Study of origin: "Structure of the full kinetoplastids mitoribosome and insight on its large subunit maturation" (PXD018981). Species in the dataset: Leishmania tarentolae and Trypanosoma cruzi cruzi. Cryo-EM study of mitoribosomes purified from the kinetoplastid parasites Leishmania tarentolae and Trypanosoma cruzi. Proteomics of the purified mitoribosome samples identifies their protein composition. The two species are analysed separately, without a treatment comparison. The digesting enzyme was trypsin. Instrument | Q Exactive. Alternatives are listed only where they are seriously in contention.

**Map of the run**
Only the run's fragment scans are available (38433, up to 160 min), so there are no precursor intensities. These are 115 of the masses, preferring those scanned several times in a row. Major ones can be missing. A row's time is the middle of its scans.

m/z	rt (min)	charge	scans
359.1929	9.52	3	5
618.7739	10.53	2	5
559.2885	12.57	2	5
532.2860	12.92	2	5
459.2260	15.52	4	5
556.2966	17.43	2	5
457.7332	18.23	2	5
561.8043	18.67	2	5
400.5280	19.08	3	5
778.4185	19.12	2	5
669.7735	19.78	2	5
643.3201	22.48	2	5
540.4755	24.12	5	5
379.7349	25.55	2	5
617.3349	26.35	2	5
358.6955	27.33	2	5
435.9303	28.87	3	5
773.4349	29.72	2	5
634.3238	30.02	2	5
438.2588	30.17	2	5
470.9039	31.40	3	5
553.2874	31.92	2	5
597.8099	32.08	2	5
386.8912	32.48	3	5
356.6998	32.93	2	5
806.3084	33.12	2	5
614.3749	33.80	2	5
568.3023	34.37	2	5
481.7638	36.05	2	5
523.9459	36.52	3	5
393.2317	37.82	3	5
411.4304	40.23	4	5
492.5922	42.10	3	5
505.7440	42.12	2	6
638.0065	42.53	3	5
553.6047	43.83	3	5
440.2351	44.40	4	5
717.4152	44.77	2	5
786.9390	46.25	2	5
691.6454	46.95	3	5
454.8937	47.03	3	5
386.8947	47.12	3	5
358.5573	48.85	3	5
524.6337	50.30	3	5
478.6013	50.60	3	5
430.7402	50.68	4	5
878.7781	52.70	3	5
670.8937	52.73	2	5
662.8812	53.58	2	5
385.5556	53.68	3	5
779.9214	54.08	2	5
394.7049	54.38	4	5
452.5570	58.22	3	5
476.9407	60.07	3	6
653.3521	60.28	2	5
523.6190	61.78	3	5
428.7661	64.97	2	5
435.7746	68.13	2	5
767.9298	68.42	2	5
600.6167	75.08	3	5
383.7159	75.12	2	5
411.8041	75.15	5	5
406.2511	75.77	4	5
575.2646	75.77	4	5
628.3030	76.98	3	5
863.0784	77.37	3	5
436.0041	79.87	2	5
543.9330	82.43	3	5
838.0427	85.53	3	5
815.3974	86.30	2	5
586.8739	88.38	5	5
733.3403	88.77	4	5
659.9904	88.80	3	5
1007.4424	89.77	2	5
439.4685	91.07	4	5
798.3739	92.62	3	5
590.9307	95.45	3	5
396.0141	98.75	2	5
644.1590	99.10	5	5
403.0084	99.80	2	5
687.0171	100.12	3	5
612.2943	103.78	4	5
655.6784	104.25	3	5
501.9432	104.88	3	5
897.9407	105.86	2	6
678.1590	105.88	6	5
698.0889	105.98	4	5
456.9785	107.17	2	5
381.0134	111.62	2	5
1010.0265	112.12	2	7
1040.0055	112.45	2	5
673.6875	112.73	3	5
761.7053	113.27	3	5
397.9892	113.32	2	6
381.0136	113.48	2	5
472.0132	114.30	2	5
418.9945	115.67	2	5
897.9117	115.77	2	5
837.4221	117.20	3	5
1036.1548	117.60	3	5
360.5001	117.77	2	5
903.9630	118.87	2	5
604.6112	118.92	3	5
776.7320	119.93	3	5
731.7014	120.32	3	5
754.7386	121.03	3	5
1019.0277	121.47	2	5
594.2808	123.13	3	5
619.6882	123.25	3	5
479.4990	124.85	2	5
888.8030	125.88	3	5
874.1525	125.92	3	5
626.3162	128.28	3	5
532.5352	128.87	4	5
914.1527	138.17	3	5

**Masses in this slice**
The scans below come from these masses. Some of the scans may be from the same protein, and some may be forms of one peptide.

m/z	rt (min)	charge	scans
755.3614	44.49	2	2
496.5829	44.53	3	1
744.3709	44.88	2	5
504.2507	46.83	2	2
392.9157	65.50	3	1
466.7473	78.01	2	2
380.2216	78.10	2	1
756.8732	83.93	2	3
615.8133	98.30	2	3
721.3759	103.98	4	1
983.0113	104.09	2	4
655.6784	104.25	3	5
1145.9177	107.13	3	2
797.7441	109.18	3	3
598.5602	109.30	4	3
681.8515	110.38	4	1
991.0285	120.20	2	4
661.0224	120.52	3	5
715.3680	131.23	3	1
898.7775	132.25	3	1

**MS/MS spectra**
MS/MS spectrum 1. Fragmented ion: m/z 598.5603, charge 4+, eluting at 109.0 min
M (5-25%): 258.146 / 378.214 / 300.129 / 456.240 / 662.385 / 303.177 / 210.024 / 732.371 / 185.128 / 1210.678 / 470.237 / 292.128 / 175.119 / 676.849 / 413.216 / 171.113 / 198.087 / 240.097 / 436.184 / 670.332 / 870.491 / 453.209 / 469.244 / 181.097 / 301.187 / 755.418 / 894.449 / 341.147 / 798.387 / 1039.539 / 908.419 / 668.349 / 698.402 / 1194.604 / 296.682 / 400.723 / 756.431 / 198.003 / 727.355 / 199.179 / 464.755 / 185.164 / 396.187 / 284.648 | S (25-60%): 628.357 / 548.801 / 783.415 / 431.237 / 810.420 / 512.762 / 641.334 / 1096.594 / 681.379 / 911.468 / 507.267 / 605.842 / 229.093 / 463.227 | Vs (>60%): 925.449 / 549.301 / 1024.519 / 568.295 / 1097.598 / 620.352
Shortlist:
  LAQHGLYQQASGIVDELHQQR (99%)
From: Uncharacterized protein (ECC02_005518, A0A7J6Y4Y3, Trypanosoma cruzi)
Fragment ions: y1 (175.119), y2 (303.177), y3 (431.237), y4 (568.295), y4(2+) (284.648), y5 (681.379), y6 (810.420), y7 (925.449), y7(2+) (463.227), y8 (1024.519), y8(2+) (512.762), y11(2+) (641.334), y12(2+) (676.849), b2 (185.128), b5 (507.267), b6 (620.352), b7 (783.415), b8 (911.468), b8(2+) (456.240), b9 (1039.539), y7-NH3 (908.419), y13-NH3(2+) (732.371), b8-NH3 (894.449), a7 (755.418), SGI internal (258.146), YQ internal (292.128)
Another precursor seems to contribute: GINNALLPENKPWLGR, 3+, precursor 598.00. Ions: b2 (171.113), b5 (470.237), y5 (628.357), y7 (870.491), y9 (1096.594)

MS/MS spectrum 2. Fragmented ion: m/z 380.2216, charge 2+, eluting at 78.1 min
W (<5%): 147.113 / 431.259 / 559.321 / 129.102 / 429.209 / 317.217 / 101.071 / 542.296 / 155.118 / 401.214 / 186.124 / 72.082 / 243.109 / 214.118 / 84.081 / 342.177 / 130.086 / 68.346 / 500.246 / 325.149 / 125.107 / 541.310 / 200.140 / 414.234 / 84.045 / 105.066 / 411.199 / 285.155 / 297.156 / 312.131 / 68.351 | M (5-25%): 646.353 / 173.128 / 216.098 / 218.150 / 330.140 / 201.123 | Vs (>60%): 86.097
Shortlist:
  LSQNVAK (99%)
From: Uncharacterized protein (ECC02_005518, A0A7J6Y4Y3, Trypanosoma cruzi)
Fragment ions: y1 (147.113), y2 (218.150), y3 (317.217), y4 (431.259), y5 (559.321), y6 (646.353), b2 (201.123), b5 (542.296), y1-H2O (129.102), y1-NH3 (130.086), y2-H2O (200.140), y4-NH3 (414.234), a2 (173.128), NV-CO internal (186.124), NV internal (214.118), SQ internal (216.098), QN internal (243.109), NVA internal (285.155), SQN-H2O internal (312.131), SQN internal (330.140), QNV internal (342.177), SQNV internal (429.209), immonium V (72.082), immonium Q-NH3 (84.045), immonium K-NH3 (84.081), immonium L/I (86.097), immonium Q (101.071)

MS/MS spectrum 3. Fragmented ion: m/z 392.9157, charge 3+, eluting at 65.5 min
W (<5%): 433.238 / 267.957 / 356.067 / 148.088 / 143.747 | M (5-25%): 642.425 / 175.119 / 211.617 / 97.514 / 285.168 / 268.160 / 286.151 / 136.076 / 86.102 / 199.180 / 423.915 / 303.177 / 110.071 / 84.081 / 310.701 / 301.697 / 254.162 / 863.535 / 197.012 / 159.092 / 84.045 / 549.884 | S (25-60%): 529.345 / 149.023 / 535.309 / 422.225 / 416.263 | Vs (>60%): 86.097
Shortlist:
  QRHLILLQR (99%)
From: Uncharacterized protein (ECC02_005518, A0A7J6Y4Y3, Trypanosoma cruzi)
Fragment ions: y1 (175.119), y2 (303.177), y3 (416.263), y4 (529.345), y5 (642.425), b2 (285.168), b3 (422.225), b3(2+) (211.617), b4 (535.309), b4(2+) (268.160), y2-NH3 (286.151), immonium Q-NH3 (84.045), immonium L/I (86.097), immonium H (110.071)

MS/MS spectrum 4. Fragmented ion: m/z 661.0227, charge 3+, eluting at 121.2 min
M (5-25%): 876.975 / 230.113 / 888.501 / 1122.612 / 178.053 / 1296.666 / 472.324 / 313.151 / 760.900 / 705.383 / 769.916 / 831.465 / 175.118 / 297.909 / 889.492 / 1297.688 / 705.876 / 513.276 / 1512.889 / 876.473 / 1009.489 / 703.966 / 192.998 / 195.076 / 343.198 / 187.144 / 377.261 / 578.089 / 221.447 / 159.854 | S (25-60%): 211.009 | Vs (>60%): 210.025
Shortlist:
  TQTIQLSSPHGPFDLAIR (99%)
From: a variant or close relative of Uncharacterized protein (ECC02_005518, A0A7J6Y4Y3, Trypanosoma cruzi)
Fragment ions: y1 (175.118), y4 (472.324), y7 (831.465), y8 (888.501), y9(2+) (513.276), y10 (1122.612), y12 (1296.666), y13(2+) (705.383), y16(2+) (876.473), b2 (230.113), y14-NH3(2+) (760.900), b3-H2O (313.151), QTI internal (343.198)

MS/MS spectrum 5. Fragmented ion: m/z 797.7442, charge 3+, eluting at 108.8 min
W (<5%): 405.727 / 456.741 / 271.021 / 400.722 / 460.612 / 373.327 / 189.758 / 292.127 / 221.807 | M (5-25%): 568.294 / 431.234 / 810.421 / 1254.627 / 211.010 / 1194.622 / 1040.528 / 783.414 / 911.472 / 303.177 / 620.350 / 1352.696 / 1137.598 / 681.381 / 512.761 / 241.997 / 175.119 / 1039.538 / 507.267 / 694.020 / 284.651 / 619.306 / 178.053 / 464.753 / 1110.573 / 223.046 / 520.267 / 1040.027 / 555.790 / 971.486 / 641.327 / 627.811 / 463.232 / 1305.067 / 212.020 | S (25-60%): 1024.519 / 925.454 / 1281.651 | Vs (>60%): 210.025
Same neutral mass as scan 1, in a different charge state and at about the same time. Recurring here: that scan's y4(2+), y5, y6, y7, y7(2+), y8, y8(2+) and y11(2+).
Shortlist:
  LAQHGLYQQASGIVDELHQQR (99%)
From: Uncharacterized protein (ECC02_005518, A0A7J6Y4Y3, Trypanosoma cruzi)
Fragment ions: y1 (175.119), y2 (303.177), y3 (431.234), y4 (568.294), y4(2+) (284.651), y5 (681.381), y6 (810.421), y7 (925.454), y7(2+) (463.232), y8 (1024.519), y8(2+) (512.761), y9 (1137.598), y10 (1194.622), y11 (1281.651), y11(2+) (641.327), y12 (1352.696), y17(2+) (971.486), y18(2+) (1040.027), b5 (507.267), b6 (620.350), b7 (783.414), b8 (911.472), b9 (1039.538), b9(2+) (520.267), b10 (1110.573), b10(2+) (555.790), b12 (1254.627), b12(2+) (627.811), b12-NH3(2+) (619.306), YQ internal (292.127), y18(2+) isotope (1040.528)

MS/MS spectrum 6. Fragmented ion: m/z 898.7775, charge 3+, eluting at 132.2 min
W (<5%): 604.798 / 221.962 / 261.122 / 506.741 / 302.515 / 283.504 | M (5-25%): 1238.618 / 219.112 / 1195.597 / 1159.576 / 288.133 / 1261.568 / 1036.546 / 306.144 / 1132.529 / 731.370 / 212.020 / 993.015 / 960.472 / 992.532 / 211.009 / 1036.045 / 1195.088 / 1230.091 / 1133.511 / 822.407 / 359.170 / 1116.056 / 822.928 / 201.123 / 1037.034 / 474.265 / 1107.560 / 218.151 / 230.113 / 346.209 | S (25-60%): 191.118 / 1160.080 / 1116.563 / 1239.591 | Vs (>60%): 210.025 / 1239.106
Shortlist:
  AFSASC[+57.0215]SNLLRLLEGDTQEQQQAK (99%)
From: Uncharacterized protein (ECC02_005518, A0A7J6Y4Y3, Trypanosoma cruzi)
Fragment ions: y2 (218.151), y3 (346.209), y4 (474.265), y6 (731.370), y8 (960.472), y10 (1132.529), y11 (1261.568), y14(2+) (822.407), y17(2+) (992.532), y18(2+) (1036.045), y19(2+) (1116.056), y20(2+) (1159.576), y21(2+) (1195.088), y22(2+) (1238.618), b2 (219.112), b3 (306.144), b22(2+) (1239.106), y2-NH3 (201.123), y19-NH3(2+) (1107.560), b3-H2O (288.133), b4-H2O (359.170), b22-H2O(2+) (1230.091), a2 (191.118), TQ internal (230.113), y18(2+) isotope (1036.546), y20(2+) isotope (1160.080), y21(2+) isotope (1195.597)

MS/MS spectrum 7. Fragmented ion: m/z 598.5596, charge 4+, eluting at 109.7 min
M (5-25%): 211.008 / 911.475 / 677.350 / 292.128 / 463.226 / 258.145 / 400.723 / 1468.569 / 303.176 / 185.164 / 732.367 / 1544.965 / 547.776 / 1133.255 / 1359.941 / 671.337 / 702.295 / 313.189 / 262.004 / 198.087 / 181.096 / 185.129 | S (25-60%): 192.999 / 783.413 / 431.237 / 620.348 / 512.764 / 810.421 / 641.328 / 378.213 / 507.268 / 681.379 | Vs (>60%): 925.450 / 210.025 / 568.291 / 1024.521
The same neutral mass as scan 5, at another charge. The peaks in common include scan 5's y4, y5, y6, y7, y7(2+), y8, y8(2+) and y11(2+).
Shortlist:
  LAQHGLYQQASGIVDELHQQR (99%)
From: Uncharacterized protein (ECC02_005518, A0A7J6Y4Y3, Trypanosoma cruzi)
Fragment ions: y2 (303.176), y3 (431.237), y4 (568.291), y5 (681.379), y6 (810.421), y7 (925.450), y7(2+) (463.226), y8 (1024.521), y8(2+) (512.764), y11(2+) (641.328), b2 (185.129), b3 (313.189), b5 (507.268), b6 (620.348), b7 (783.413), b8 (911.475), y13-NH3(2+) (732.367), SGI internal (258.145), YQ internal (292.128)

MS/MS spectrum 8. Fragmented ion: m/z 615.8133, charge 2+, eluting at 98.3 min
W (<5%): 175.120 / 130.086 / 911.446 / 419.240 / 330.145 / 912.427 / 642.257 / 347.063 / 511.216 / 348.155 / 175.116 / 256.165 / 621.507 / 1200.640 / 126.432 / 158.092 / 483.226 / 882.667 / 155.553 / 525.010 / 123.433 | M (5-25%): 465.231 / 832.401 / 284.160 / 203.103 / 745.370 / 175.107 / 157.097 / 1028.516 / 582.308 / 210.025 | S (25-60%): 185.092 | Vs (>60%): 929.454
Shortlist:
  TTVPSYYMIR (99%)
From: Uncharacterized protein (ECC02_005518, A0A7J6Y4Y3, Trypanosoma cruzi)
Fragment ions: y1 (175.120), y3 (419.240), y4 (582.308), y5 (745.370), y6 (832.401), y7 (929.454), y7(2+) (465.231), y8 (1028.516), b2 (203.103), y1-NH3 (158.092), y7-H2O (911.446), y7-NH3 (912.427), b2-H2O (185.092), b3-H2O (284.160), a2 (175.107), PSY-H2O internal (330.145), PSY internal (348.155), PSYY internal (511.216), PSYYM internal (642.257)

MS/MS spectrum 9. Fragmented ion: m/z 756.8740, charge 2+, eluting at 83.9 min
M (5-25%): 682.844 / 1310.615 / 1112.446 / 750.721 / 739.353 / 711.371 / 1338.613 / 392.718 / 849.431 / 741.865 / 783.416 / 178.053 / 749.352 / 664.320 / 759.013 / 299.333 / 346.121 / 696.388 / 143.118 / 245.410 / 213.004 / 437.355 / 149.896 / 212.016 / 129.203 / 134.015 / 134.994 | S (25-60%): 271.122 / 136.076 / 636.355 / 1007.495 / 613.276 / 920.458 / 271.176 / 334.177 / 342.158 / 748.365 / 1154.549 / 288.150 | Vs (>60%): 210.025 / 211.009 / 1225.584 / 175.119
Shortlist:
  MRAFSASC[+57.0215]SNLLR (99%)
From: Uncharacterized protein (ECC02_005518, A0A7J6Y4Y3, Trypanosoma cruzi)
Fragment ions: y1 (175.119), y7 (849.431), y8 (920.458), y9 (1007.495), y10 (1154.549), y11 (1225.584), b2 (288.150), b6 (664.320), b10 (1112.446), b11(2+) (613.276), b12 (1338.613), y2-NH3 (271.176), y12-NH3(2+) (682.844), b2-NH3 (271.122), b3-NH3 (342.158), prec-NH3(2+) (748.365)

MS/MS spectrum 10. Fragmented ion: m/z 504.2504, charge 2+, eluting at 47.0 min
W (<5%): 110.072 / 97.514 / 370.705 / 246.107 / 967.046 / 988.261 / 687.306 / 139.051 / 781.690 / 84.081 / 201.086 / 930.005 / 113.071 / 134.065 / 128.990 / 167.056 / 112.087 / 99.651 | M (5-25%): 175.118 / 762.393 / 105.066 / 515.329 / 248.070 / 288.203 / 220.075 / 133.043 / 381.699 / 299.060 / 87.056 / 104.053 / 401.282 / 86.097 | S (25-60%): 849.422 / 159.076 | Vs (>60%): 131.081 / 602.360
Relative to scan 9, the neutral mass is about 505.25 Da lighter. Shared peaks include that scan's y1 and y7. Shifted by that mass: scan 9's b6 to 159.076 (b2 here).
Shortlist:
  SASC[+57.0215]SNLLR (99%)
From: Uncharacterized protein (ECC02_005518, A0A7J6Y4Y3, Trypanosoma cruzi)
Fragment ions: y1 (175.118), y2 (288.203), y3 (401.282), y4 (515.329), y5 (602.360), y6 (762.393), y6(2+) (381.699), y7 (849.422), b2 (159.076), b3 (246.107), a2 (131.081), SC[+57.0215]-CO internal (220.075), SC[+57.0215] internal (248.070), immonium L/I (86.097), immonium N (87.056), immonium R-NH3 (112.087), immonium C(cam) (133.043)

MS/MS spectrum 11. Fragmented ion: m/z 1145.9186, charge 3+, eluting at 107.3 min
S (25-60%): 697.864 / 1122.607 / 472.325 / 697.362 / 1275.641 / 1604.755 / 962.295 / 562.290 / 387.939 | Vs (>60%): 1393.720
Shortlist:
  LLEGDTQEQQQAKTQTIQPSSPHGPFDLAIR picked at isotope +2 (55%)
  another sequence or form (45%)
From: Uncharacterized protein (ECC02_005518, A0A7J6Y4Y3, Trypanosoma cruzi), if the peptide is right
Fragment ions: y4 (472.325), y10 (1122.607), y13 (1393.720), y13(2+) (697.362), y13(2+) isotope (697.864)

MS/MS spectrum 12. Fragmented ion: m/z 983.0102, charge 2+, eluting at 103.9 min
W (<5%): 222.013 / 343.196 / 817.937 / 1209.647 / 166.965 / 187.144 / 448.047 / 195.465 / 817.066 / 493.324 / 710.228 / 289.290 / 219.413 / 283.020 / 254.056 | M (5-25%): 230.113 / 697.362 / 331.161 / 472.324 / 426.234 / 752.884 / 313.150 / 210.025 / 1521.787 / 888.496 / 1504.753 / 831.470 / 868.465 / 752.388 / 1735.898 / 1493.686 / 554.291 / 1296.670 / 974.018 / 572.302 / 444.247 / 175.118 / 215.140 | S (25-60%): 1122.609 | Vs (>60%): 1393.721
Shortlist:
  TQTIQPSSPHGPFDLAIR (99%)
From: Uncharacterized protein (ECC02_005518, A0A7J6Y4Y3, Trypanosoma cruzi)
Fragment ions: y1 (175.118), y4 (472.324), y7 (831.470), y8 (888.496), y10 (1122.609), y11 (1209.647), y12 (1296.670), y13 (1393.721), y13(2+) (697.362), y14 (1521.787), y15(2+) (817.937), y16 (1735.898), y16(2+) (868.465), b2 (230.113), b3 (331.161), b4 (444.247), b5 (572.302), b14 (1493.686), y14-NH3 (1504.753), y14-H2O(2+) (752.388), y14-NH3(2+) (752.884), b3-H2O (313.150), b4-H2O (426.234), b5-H2O (554.291), prec-H2O(2+) (974.018), TI-CO internal (187.144), TI internal (215.140), QTI internal (343.196)

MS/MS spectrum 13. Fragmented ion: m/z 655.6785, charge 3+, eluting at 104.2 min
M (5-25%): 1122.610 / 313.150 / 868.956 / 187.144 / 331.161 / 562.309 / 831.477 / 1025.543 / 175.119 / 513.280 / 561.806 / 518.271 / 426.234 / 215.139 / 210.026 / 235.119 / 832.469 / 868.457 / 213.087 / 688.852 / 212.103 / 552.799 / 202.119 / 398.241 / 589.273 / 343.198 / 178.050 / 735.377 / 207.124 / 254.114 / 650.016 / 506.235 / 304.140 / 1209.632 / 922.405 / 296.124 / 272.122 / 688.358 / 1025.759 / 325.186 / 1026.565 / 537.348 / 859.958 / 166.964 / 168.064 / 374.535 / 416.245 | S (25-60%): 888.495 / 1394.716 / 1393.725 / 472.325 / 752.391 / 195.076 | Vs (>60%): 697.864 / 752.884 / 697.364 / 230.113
The same neutral mass as scan 12, in a different charge state and at about the same time. Shared peaks include scan 12's y4, y7, y8, y10, y11, y13, y13(2+) and y16(2+).
Shortlist:
  TQTIQPSSPHGPFDLAIR (99%)
From: Uncharacterized protein (ECC02_005518, A0A7J6Y4Y3, Trypanosoma cruzi)
Fragment ions: y1 (175.119), y4 (472.325), y7 (831.477), y7(2+) (416.245), y8 (888.495), y9 (1025.543), y9(2+) (513.280), y10 (1122.610), y10(2+) (561.806), y11 (1209.632), y13 (1393.725), y13(2+) (697.364), y16(2+) (868.457), b2 (230.113), b3 (331.161), y10-H2O(2+) (552.799), y13-H2O(2+) (688.358), y13-NH3(2+) (688.852), y14-H2O(2+) (752.391), y14-NH3(2+) (752.884), y16-NH3(2+) (859.958), b2-H2O (212.103), b2-NH3 (213.087), b3-H2O (313.150), b4-H2O (426.234), a2 (202.119), TI-CO internal (187.144), PH-CO internal (207.124), TI internal (215.139), PH internal (235.119), PSS-H2O internal (254.114), PSS internal (272.122), QTI-H2O internal (325.186), QTI internal (343.198), PSSPH internal (506.235), y10(2+) isotope (562.309), y13(2+) isotope (697.864)

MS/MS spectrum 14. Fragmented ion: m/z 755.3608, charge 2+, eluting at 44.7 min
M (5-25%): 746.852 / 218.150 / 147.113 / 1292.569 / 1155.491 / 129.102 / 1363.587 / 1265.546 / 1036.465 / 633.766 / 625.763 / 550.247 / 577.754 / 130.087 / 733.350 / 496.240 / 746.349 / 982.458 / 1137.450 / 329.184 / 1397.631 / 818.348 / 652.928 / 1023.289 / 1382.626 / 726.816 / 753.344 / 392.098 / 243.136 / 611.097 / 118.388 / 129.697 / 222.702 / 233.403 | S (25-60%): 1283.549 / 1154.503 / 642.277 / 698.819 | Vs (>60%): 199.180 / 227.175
Shortlist:
  LLEGDTQEQQQAK and a sodium ion in place of a proton (+21.982 Da), position not fixed by the fragments (90%)
From: Uncharacterized protein (ECC02_005518, A0A7J6Y4Y3, Trypanosoma cruzi)
Fragment ions: y1 (147.113), y2 (218.150), y6 (753.344), y8 (982.458), y10 (1154.503), y10(2+) (577.754), y11 (1283.549), y11(2+) (642.277), y12(2+) (698.819), b2 (227.175), b9 (1036.465), b11 (1292.569), y1-H2O (129.102), y1-NH3 (130.087), y3-NH3 (329.184), y11-H2O (1265.546), y11-NH3(2+) (633.766), a2 (199.180), prec-H2O(2+) (746.349), prec-NH3(2+) (746.852), LE internal (243.136)

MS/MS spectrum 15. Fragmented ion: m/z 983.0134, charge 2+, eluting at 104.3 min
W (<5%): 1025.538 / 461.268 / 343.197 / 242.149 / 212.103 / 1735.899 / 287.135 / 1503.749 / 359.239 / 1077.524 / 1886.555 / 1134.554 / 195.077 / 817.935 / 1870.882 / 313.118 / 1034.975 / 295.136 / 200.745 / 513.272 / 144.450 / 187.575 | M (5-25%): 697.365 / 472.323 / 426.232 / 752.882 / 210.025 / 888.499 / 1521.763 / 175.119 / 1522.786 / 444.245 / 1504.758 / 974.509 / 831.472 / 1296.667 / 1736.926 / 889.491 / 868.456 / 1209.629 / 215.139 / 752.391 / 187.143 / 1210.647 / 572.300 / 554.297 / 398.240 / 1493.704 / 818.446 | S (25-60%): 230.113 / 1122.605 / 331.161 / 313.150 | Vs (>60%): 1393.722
Same neutral mass as scan 13, at another charge and at about the same time. The peaks in common include that scan's y4, y7, y8, y10, y11, y13, y13(2+) and y16(2+).
Shortlist:
  TQTIQPSSPHGPFDLAIR (99%)
From: Uncharacterized protein (ECC02_005518, A0A7J6Y4Y3, Trypanosoma cruzi)
Fragment ions: y1 (175.119), y3 (359.239), y4 (472.323), y7 (831.472), y8 (888.499), y10 (1122.605), y11 (1209.629), y12 (1296.667), y13 (1393.722), y13(2+) (697.365), y14 (1521.763), y15(2+) (817.935), y16 (1735.899), y16(2+) (868.456), b2 (230.113), b3 (331.161), b4 (444.245), b5 (572.300), b10 (1077.524), b11 (1134.554), b14 (1493.704), y14-NH3 (1504.758), y14-H2O(2+) (752.391), y14-NH3(2+) (752.882), b2-H2O (212.103), b3-H2O (313.150), b4-H2O (426.232), b5-H2O (554.297), prec-NH3(2+) (974.509), TI-CO internal (187.143), TI internal (215.139), IQ internal (242.149), QTI internal (343.197)

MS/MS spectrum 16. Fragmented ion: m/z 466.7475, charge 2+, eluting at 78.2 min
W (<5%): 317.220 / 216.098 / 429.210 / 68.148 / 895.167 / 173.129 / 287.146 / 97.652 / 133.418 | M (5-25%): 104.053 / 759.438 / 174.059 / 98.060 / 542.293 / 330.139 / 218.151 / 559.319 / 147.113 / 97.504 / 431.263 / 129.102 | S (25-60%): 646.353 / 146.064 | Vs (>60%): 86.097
Relative to scan 2, this peptide measures about 173.05 Da heavier. Shared peaks include scan 2's y1, y2, y3, y4, y5 and y6.
Shortlist:
  [+42.0106]-MLSQNVAK (99%)
From: Uncharacterized protein (ECC02_005518, A0A7J6Y4Y3, Trypanosoma cruzi)
Fragment ions: y1 (147.113), y2 (218.151), y3 (317.220), y4 (431.263), y5 (559.319), y6 (646.353), y7 (759.438), b1 (174.059), b2 (287.146), y1-H2O (129.102), y5-NH3 (542.293), a1 (146.064), SQ internal (216.098), SQN internal (330.139), SQNV internal (429.210), immonium L/I (86.097), immonium M (104.053)

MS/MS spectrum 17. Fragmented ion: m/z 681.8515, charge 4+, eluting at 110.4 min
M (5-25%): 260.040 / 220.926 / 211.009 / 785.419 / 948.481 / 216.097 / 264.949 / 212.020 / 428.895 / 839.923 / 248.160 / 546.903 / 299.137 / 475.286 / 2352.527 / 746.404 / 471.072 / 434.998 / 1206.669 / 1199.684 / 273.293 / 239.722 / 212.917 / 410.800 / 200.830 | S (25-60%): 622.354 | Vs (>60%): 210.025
Shortlist:
  TNLPQRKPQNQWEGVYYFGGITK (90%)
From: Uncharacterized protein (ECC02_005518, A0A7J6Y4Y3, Trypanosoma cruzi)
Fragment ions: y2 (248.160), y5 (475.286), y6 (622.354), y7 (785.419), y8 (948.481), b2 (216.097)

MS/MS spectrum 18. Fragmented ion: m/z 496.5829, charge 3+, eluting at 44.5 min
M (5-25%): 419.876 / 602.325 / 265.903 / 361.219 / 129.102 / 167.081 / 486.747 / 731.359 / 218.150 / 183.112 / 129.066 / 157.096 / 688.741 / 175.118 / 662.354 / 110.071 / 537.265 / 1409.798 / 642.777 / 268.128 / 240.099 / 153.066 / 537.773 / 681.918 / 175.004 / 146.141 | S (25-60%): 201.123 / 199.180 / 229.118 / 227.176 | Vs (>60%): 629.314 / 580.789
Shortlist:
  LLEGDTQEQQQAK (90%)
From: Uncharacterized protein (ECC02_005518, A0A7J6Y4Y3, Trypanosoma cruzi)
Fragment ions: y2 (218.150), y5 (602.325), b2 (227.176), b6 (629.314), y1-H2O (129.102), y2-NH3 (201.123), a2 (199.180)

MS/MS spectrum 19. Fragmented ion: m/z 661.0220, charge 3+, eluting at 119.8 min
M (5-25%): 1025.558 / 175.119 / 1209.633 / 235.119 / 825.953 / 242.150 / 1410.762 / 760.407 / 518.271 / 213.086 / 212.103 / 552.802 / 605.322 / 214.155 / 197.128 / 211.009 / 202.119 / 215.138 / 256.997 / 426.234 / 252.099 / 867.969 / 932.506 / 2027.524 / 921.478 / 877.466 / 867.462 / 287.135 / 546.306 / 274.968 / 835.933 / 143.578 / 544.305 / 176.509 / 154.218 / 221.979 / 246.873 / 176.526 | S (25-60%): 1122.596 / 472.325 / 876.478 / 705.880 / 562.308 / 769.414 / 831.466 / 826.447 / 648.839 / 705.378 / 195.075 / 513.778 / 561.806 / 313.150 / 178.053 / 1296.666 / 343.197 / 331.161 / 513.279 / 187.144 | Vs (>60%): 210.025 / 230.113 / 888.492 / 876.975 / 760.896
Same precursor as scan 4. The peaks in common include scan 4's y4, y7, y8, y9(2+), y10, y12, y13(2+) and y16(2+).
Shortlist:
  TQTIQLSSPHGPFDLAIR (99%)
From: a variant or close relative of Uncharacterized protein (ECC02_005518, A0A7J6Y4Y3, Trypanosoma cruzi)
Fragment ions: y1 (175.119), y4 (472.325), y7 (831.466), y8 (888.492), y9 (1025.558), y9(2+) (513.279), y10 (1122.596), y10(2+) (561.806), y11 (1209.633), y11(2+) (605.322), y12 (1296.666), y12(2+) (648.839), y13(2+) (705.378), y14(2+) (769.414), y15(2+) (825.953), y16(2+) (876.478), b2 (230.113), b3 (331.161), y10-H2O(2+) (552.802), y14-H2O(2+) (760.407), y14-NH3(2+) (760.896), y16-H2O(2+) (867.462), y16-NH3(2+) (867.969), b2-H2O (212.103), b2-NH3 (213.086), b3-H2O (313.150), b4-H2O (426.234), a2 (202.119), TI-CO internal (187.144), TI-H2O internal (197.128), IQ-CO internal (214.155), TI internal (215.138), PH internal (235.119), IQ internal (242.150), QTI internal (343.197), y10(2+) isotope (562.308), y13(2+) isotope (705.880), y16(2+) isotope (876.975)

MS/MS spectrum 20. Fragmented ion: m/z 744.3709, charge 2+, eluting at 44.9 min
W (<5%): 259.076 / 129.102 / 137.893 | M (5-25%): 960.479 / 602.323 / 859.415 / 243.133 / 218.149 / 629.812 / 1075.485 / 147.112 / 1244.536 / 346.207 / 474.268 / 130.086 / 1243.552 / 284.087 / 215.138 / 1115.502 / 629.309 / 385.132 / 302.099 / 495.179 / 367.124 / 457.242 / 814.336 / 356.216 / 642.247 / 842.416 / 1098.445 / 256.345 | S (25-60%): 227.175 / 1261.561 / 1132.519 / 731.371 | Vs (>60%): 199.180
The same neutral mass as scan 18, at another charge and at about the same time. The peaks in common include that scan's b2, b6, y2 and y5.
Shortlist:
  LLEGDTQEQQQAK (99%)
From: Uncharacterized protein (ECC02_005518, A0A7J6Y4Y3, Trypanosoma cruzi)
Fragment ions: y1 (147.112), y2 (218.149), y3 (346.207), y4 (474.268), y5 (602.323), y6 (731.371), y7 (859.415), y8 (960.479), y9 (1075.485), y10 (1132.519), y11 (1261.561), b2 (227.175), b3 (356.216), b6 (629.309), y1-H2O (129.102), y1-NH3 (130.086), y4-NH3 (457.242), y10-NH3 (1115.502), y11-H2O (1243.552), y11-NH3 (1244.536), a2 (199.180), LE-CO internal (215.138), LE internal (243.133), EGD-H2O internal (284.087), EGD internal (302.099)

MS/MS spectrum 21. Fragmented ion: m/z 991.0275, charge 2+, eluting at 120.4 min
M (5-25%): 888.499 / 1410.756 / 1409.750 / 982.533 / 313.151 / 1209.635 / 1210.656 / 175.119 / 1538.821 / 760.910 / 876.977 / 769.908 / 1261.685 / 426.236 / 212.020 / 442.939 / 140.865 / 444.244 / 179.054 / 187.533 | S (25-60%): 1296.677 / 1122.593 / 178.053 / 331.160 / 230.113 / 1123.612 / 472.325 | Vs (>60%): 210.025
The same neutral mass as scan 19, at another charge. Recurring here: scan 19's b2, b3, y1, y4, y8, y10, y11 and y12.
Shortlist:
  TQTIQLSSPHGPFDLAIR (99%)
From: a variant or close relative of Uncharacterized protein (ECC02_005518, A0A7J6Y4Y3, Trypanosoma cruzi)
Fragment ions: y1 (175.119), y4 (472.325), y8 (888.499), y10 (1122.593), y11 (1209.635), y12 (1296.677), y13 (1409.750), b2 (230.113), b3 (331.160), b4 (444.244), b3-H2O (313.151), b4-H2O (426.236), y13 isotope (1410.756)

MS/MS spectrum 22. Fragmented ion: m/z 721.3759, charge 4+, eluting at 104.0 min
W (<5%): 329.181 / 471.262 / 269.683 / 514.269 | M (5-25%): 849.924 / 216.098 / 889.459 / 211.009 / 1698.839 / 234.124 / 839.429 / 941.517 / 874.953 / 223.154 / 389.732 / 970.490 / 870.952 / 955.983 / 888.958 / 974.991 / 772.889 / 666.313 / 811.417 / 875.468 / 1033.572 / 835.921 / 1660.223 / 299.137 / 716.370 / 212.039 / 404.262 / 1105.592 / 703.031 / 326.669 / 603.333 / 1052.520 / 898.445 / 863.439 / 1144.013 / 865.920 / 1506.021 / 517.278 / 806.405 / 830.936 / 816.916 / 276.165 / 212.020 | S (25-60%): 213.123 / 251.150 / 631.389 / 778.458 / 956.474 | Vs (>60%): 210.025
Shortlist:
  TNLPQRKPQN[+0.9840]QWEGVYYFGGITKR picked at isotope +1 (40%)
  TNLPQRKPQNQWEGVYYFGGITKR picked at isotope +2 (20%)
  TNLPQ[+0.9840]RKPQNQWEGVYYFGGITKR picked at isotope +1 (10%)
  TNLPQRKPQ[+0.9840]NQWEGVYYFGGITKR picked at isotope +1 (10%)
  another sequence or form (20%)
From: Uncharacterized protein (ECC02_005518, A0A7J6Y4Y3, Trypanosoma cruzi), if the peptide is right
Fragment ions (first sequence): y3 (404.262), y6 (631.389), y7 (778.458), y7(2+) (389.732), y8 (941.517), y8(2+) (471.262), b2 (216.098), b3 (329.181), b13(2+) (811.417), b15(2+) (889.459), b17(2+) (1052.520)

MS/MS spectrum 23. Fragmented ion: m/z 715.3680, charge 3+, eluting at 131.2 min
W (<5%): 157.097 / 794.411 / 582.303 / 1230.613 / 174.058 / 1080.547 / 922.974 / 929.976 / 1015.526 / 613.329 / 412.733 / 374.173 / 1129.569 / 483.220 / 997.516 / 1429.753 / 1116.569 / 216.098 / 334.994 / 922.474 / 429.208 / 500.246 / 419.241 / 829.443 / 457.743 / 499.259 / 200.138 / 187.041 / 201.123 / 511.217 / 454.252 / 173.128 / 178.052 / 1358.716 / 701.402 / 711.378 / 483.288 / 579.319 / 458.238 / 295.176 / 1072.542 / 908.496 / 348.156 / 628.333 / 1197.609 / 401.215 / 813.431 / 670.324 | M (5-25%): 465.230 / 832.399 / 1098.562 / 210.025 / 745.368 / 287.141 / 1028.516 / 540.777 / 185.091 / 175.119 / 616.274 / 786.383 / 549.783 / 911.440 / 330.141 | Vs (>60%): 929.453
Relative to scan 16, the neutral mass is about 1211.60 Da heavier. The peaks in common include that scan's b1 and b2. Shifted by that mass: that scan's y1 to 1358.716 (y11 here), y2 to 1429.753 (y12 here).
Shortlist:
  [+42.0106]-MLSQNVAKTTVPSYYMIR (99%)
From: Uncharacterized protein (ECC02_005518, A0A7J6Y4Y3, Trypanosoma cruzi)
Fragment ions: y1 (175.119), y3 (419.241), y4 (582.303), y5 (745.368), y6 (832.399), y7 (929.453), y7(2+) (465.230), y8 (1028.516), y9 (1129.569), y10 (1230.613), y11 (1358.716), y12 (1429.753), b1 (174.058), b2 (287.141), b3 (374.173), b5 (616.274), b7 (786.383), b8(2+) (457.743), b9 (1015.526), b10 (1116.569), y7-H2O (911.440), b9-H2O (997.516), b9-H2O(2+) (499.259), b10-H2O (1098.562), b10-H2O(2+) (549.783), prec(2+) (1072.542), PS-CO internal (157.097), LS-CO internal (173.128), PS internal (185.091), AK internal (200.138), LS internal (201.123), SQ internal (216.098), SQN internal (330.141), PSY internal (348.156), SQNV internal (429.208), PSYY internal (511.217)

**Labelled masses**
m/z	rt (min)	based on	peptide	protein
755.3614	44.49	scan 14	LLEGDTQEQQQAK with a sodium ion in place of a proton (+21.982 Da); the site is not settled	Uncharacterized protein (A0A7J6Y4Y3)
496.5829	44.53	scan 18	LLEGDTQEQQQAK	Uncharacterized protein (A0A7J6Y4Y3)
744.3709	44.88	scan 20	LLEGDTQEQQQAK	Uncharacterized protein (A0A7J6Y4Y3)
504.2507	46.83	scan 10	SASC[+57.0215]SNLLR	Uncharacterized protein (A0A7J6Y4Y3)
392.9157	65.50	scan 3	QRHLILLQR	Uncharacterized protein (A0A7J6Y4Y3)
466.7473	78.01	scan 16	[+42.0106]-MLSQNVAK	Uncharacterized protein (A0A7J6Y4Y3)
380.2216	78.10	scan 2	LSQNVAK	Uncharacterized protein (A0A7J6Y4Y3)
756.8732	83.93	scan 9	MRAFSASC[+57.0215]SNLLR	Uncharacterized protein (A0A7J6Y4Y3)
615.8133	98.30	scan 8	TTVPSYYMIR	Uncharacterized protein (A0A7J6Y4Y3)
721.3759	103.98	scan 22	TNLPQRKPQN[+0.9840]QWEGVYYFGGITKR picked at isotope +1 (only a guess)	Uncharacterized protein (A0A7J6Y4Y3), if the peptide is right
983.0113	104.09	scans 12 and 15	TQTIQPSSPHGPFDLAIR	Uncharacterized protein (A0A7J6Y4Y3)
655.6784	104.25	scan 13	TQTIQPSSPHGPFDLAIR	Uncharacterized protein (A0A7J6Y4Y3)
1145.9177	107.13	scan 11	LLEGDTQEQQQAKTQTIQPSSPHGPFDLAIR picked at isotope +2 (uncertain)	Uncharacterized protein (A0A7J6Y4Y3), if the peptide is right
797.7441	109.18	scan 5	LAQHGLYQQASGIVDELHQQR	Uncharacterized protein (A0A7J6Y4Y3)
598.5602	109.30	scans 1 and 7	LAQHGLYQQASGIVDELHQQR	Uncharacterized protein (A0A7J6Y4Y3)
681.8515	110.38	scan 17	TNLPQRKPQNQWEGVYYFGGITK	Uncharacterized protein (A0A7J6Y4Y3)
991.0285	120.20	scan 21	TQTIQLSSPHGPFDLAIR	a variant or close relative of Uncharacterized protein (A0A7J6Y4Y3)
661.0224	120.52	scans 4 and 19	TQTIQLSSPHGPFDLAIR	a variant or close relative of Uncharacterized protein (A0A7J6Y4Y3)
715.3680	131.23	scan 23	[+42.0106]-MLSQNVAKTTVPSYYMIR	Uncharacterized protein (A0A7J6Y4Y3)
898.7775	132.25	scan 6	AFSASC[+57.0215]SNLLRLLEGDTQEQQQAK	Uncharacterized protein (A0A7J6Y4Y3)

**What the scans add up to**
- Scans 1, 2, 3, 4, 5, 6, 7, 8, 9, 10, 12, 13, 14, 15, 16, 17, 18, 19, 20, 21 and 23: 13 peptides of Uncharacterized protein (ECC02_005518, A0A7J6Y4Y3, Trypanosoma cruzi) or of its close relatives. Scans 11 and 22 may belong here too.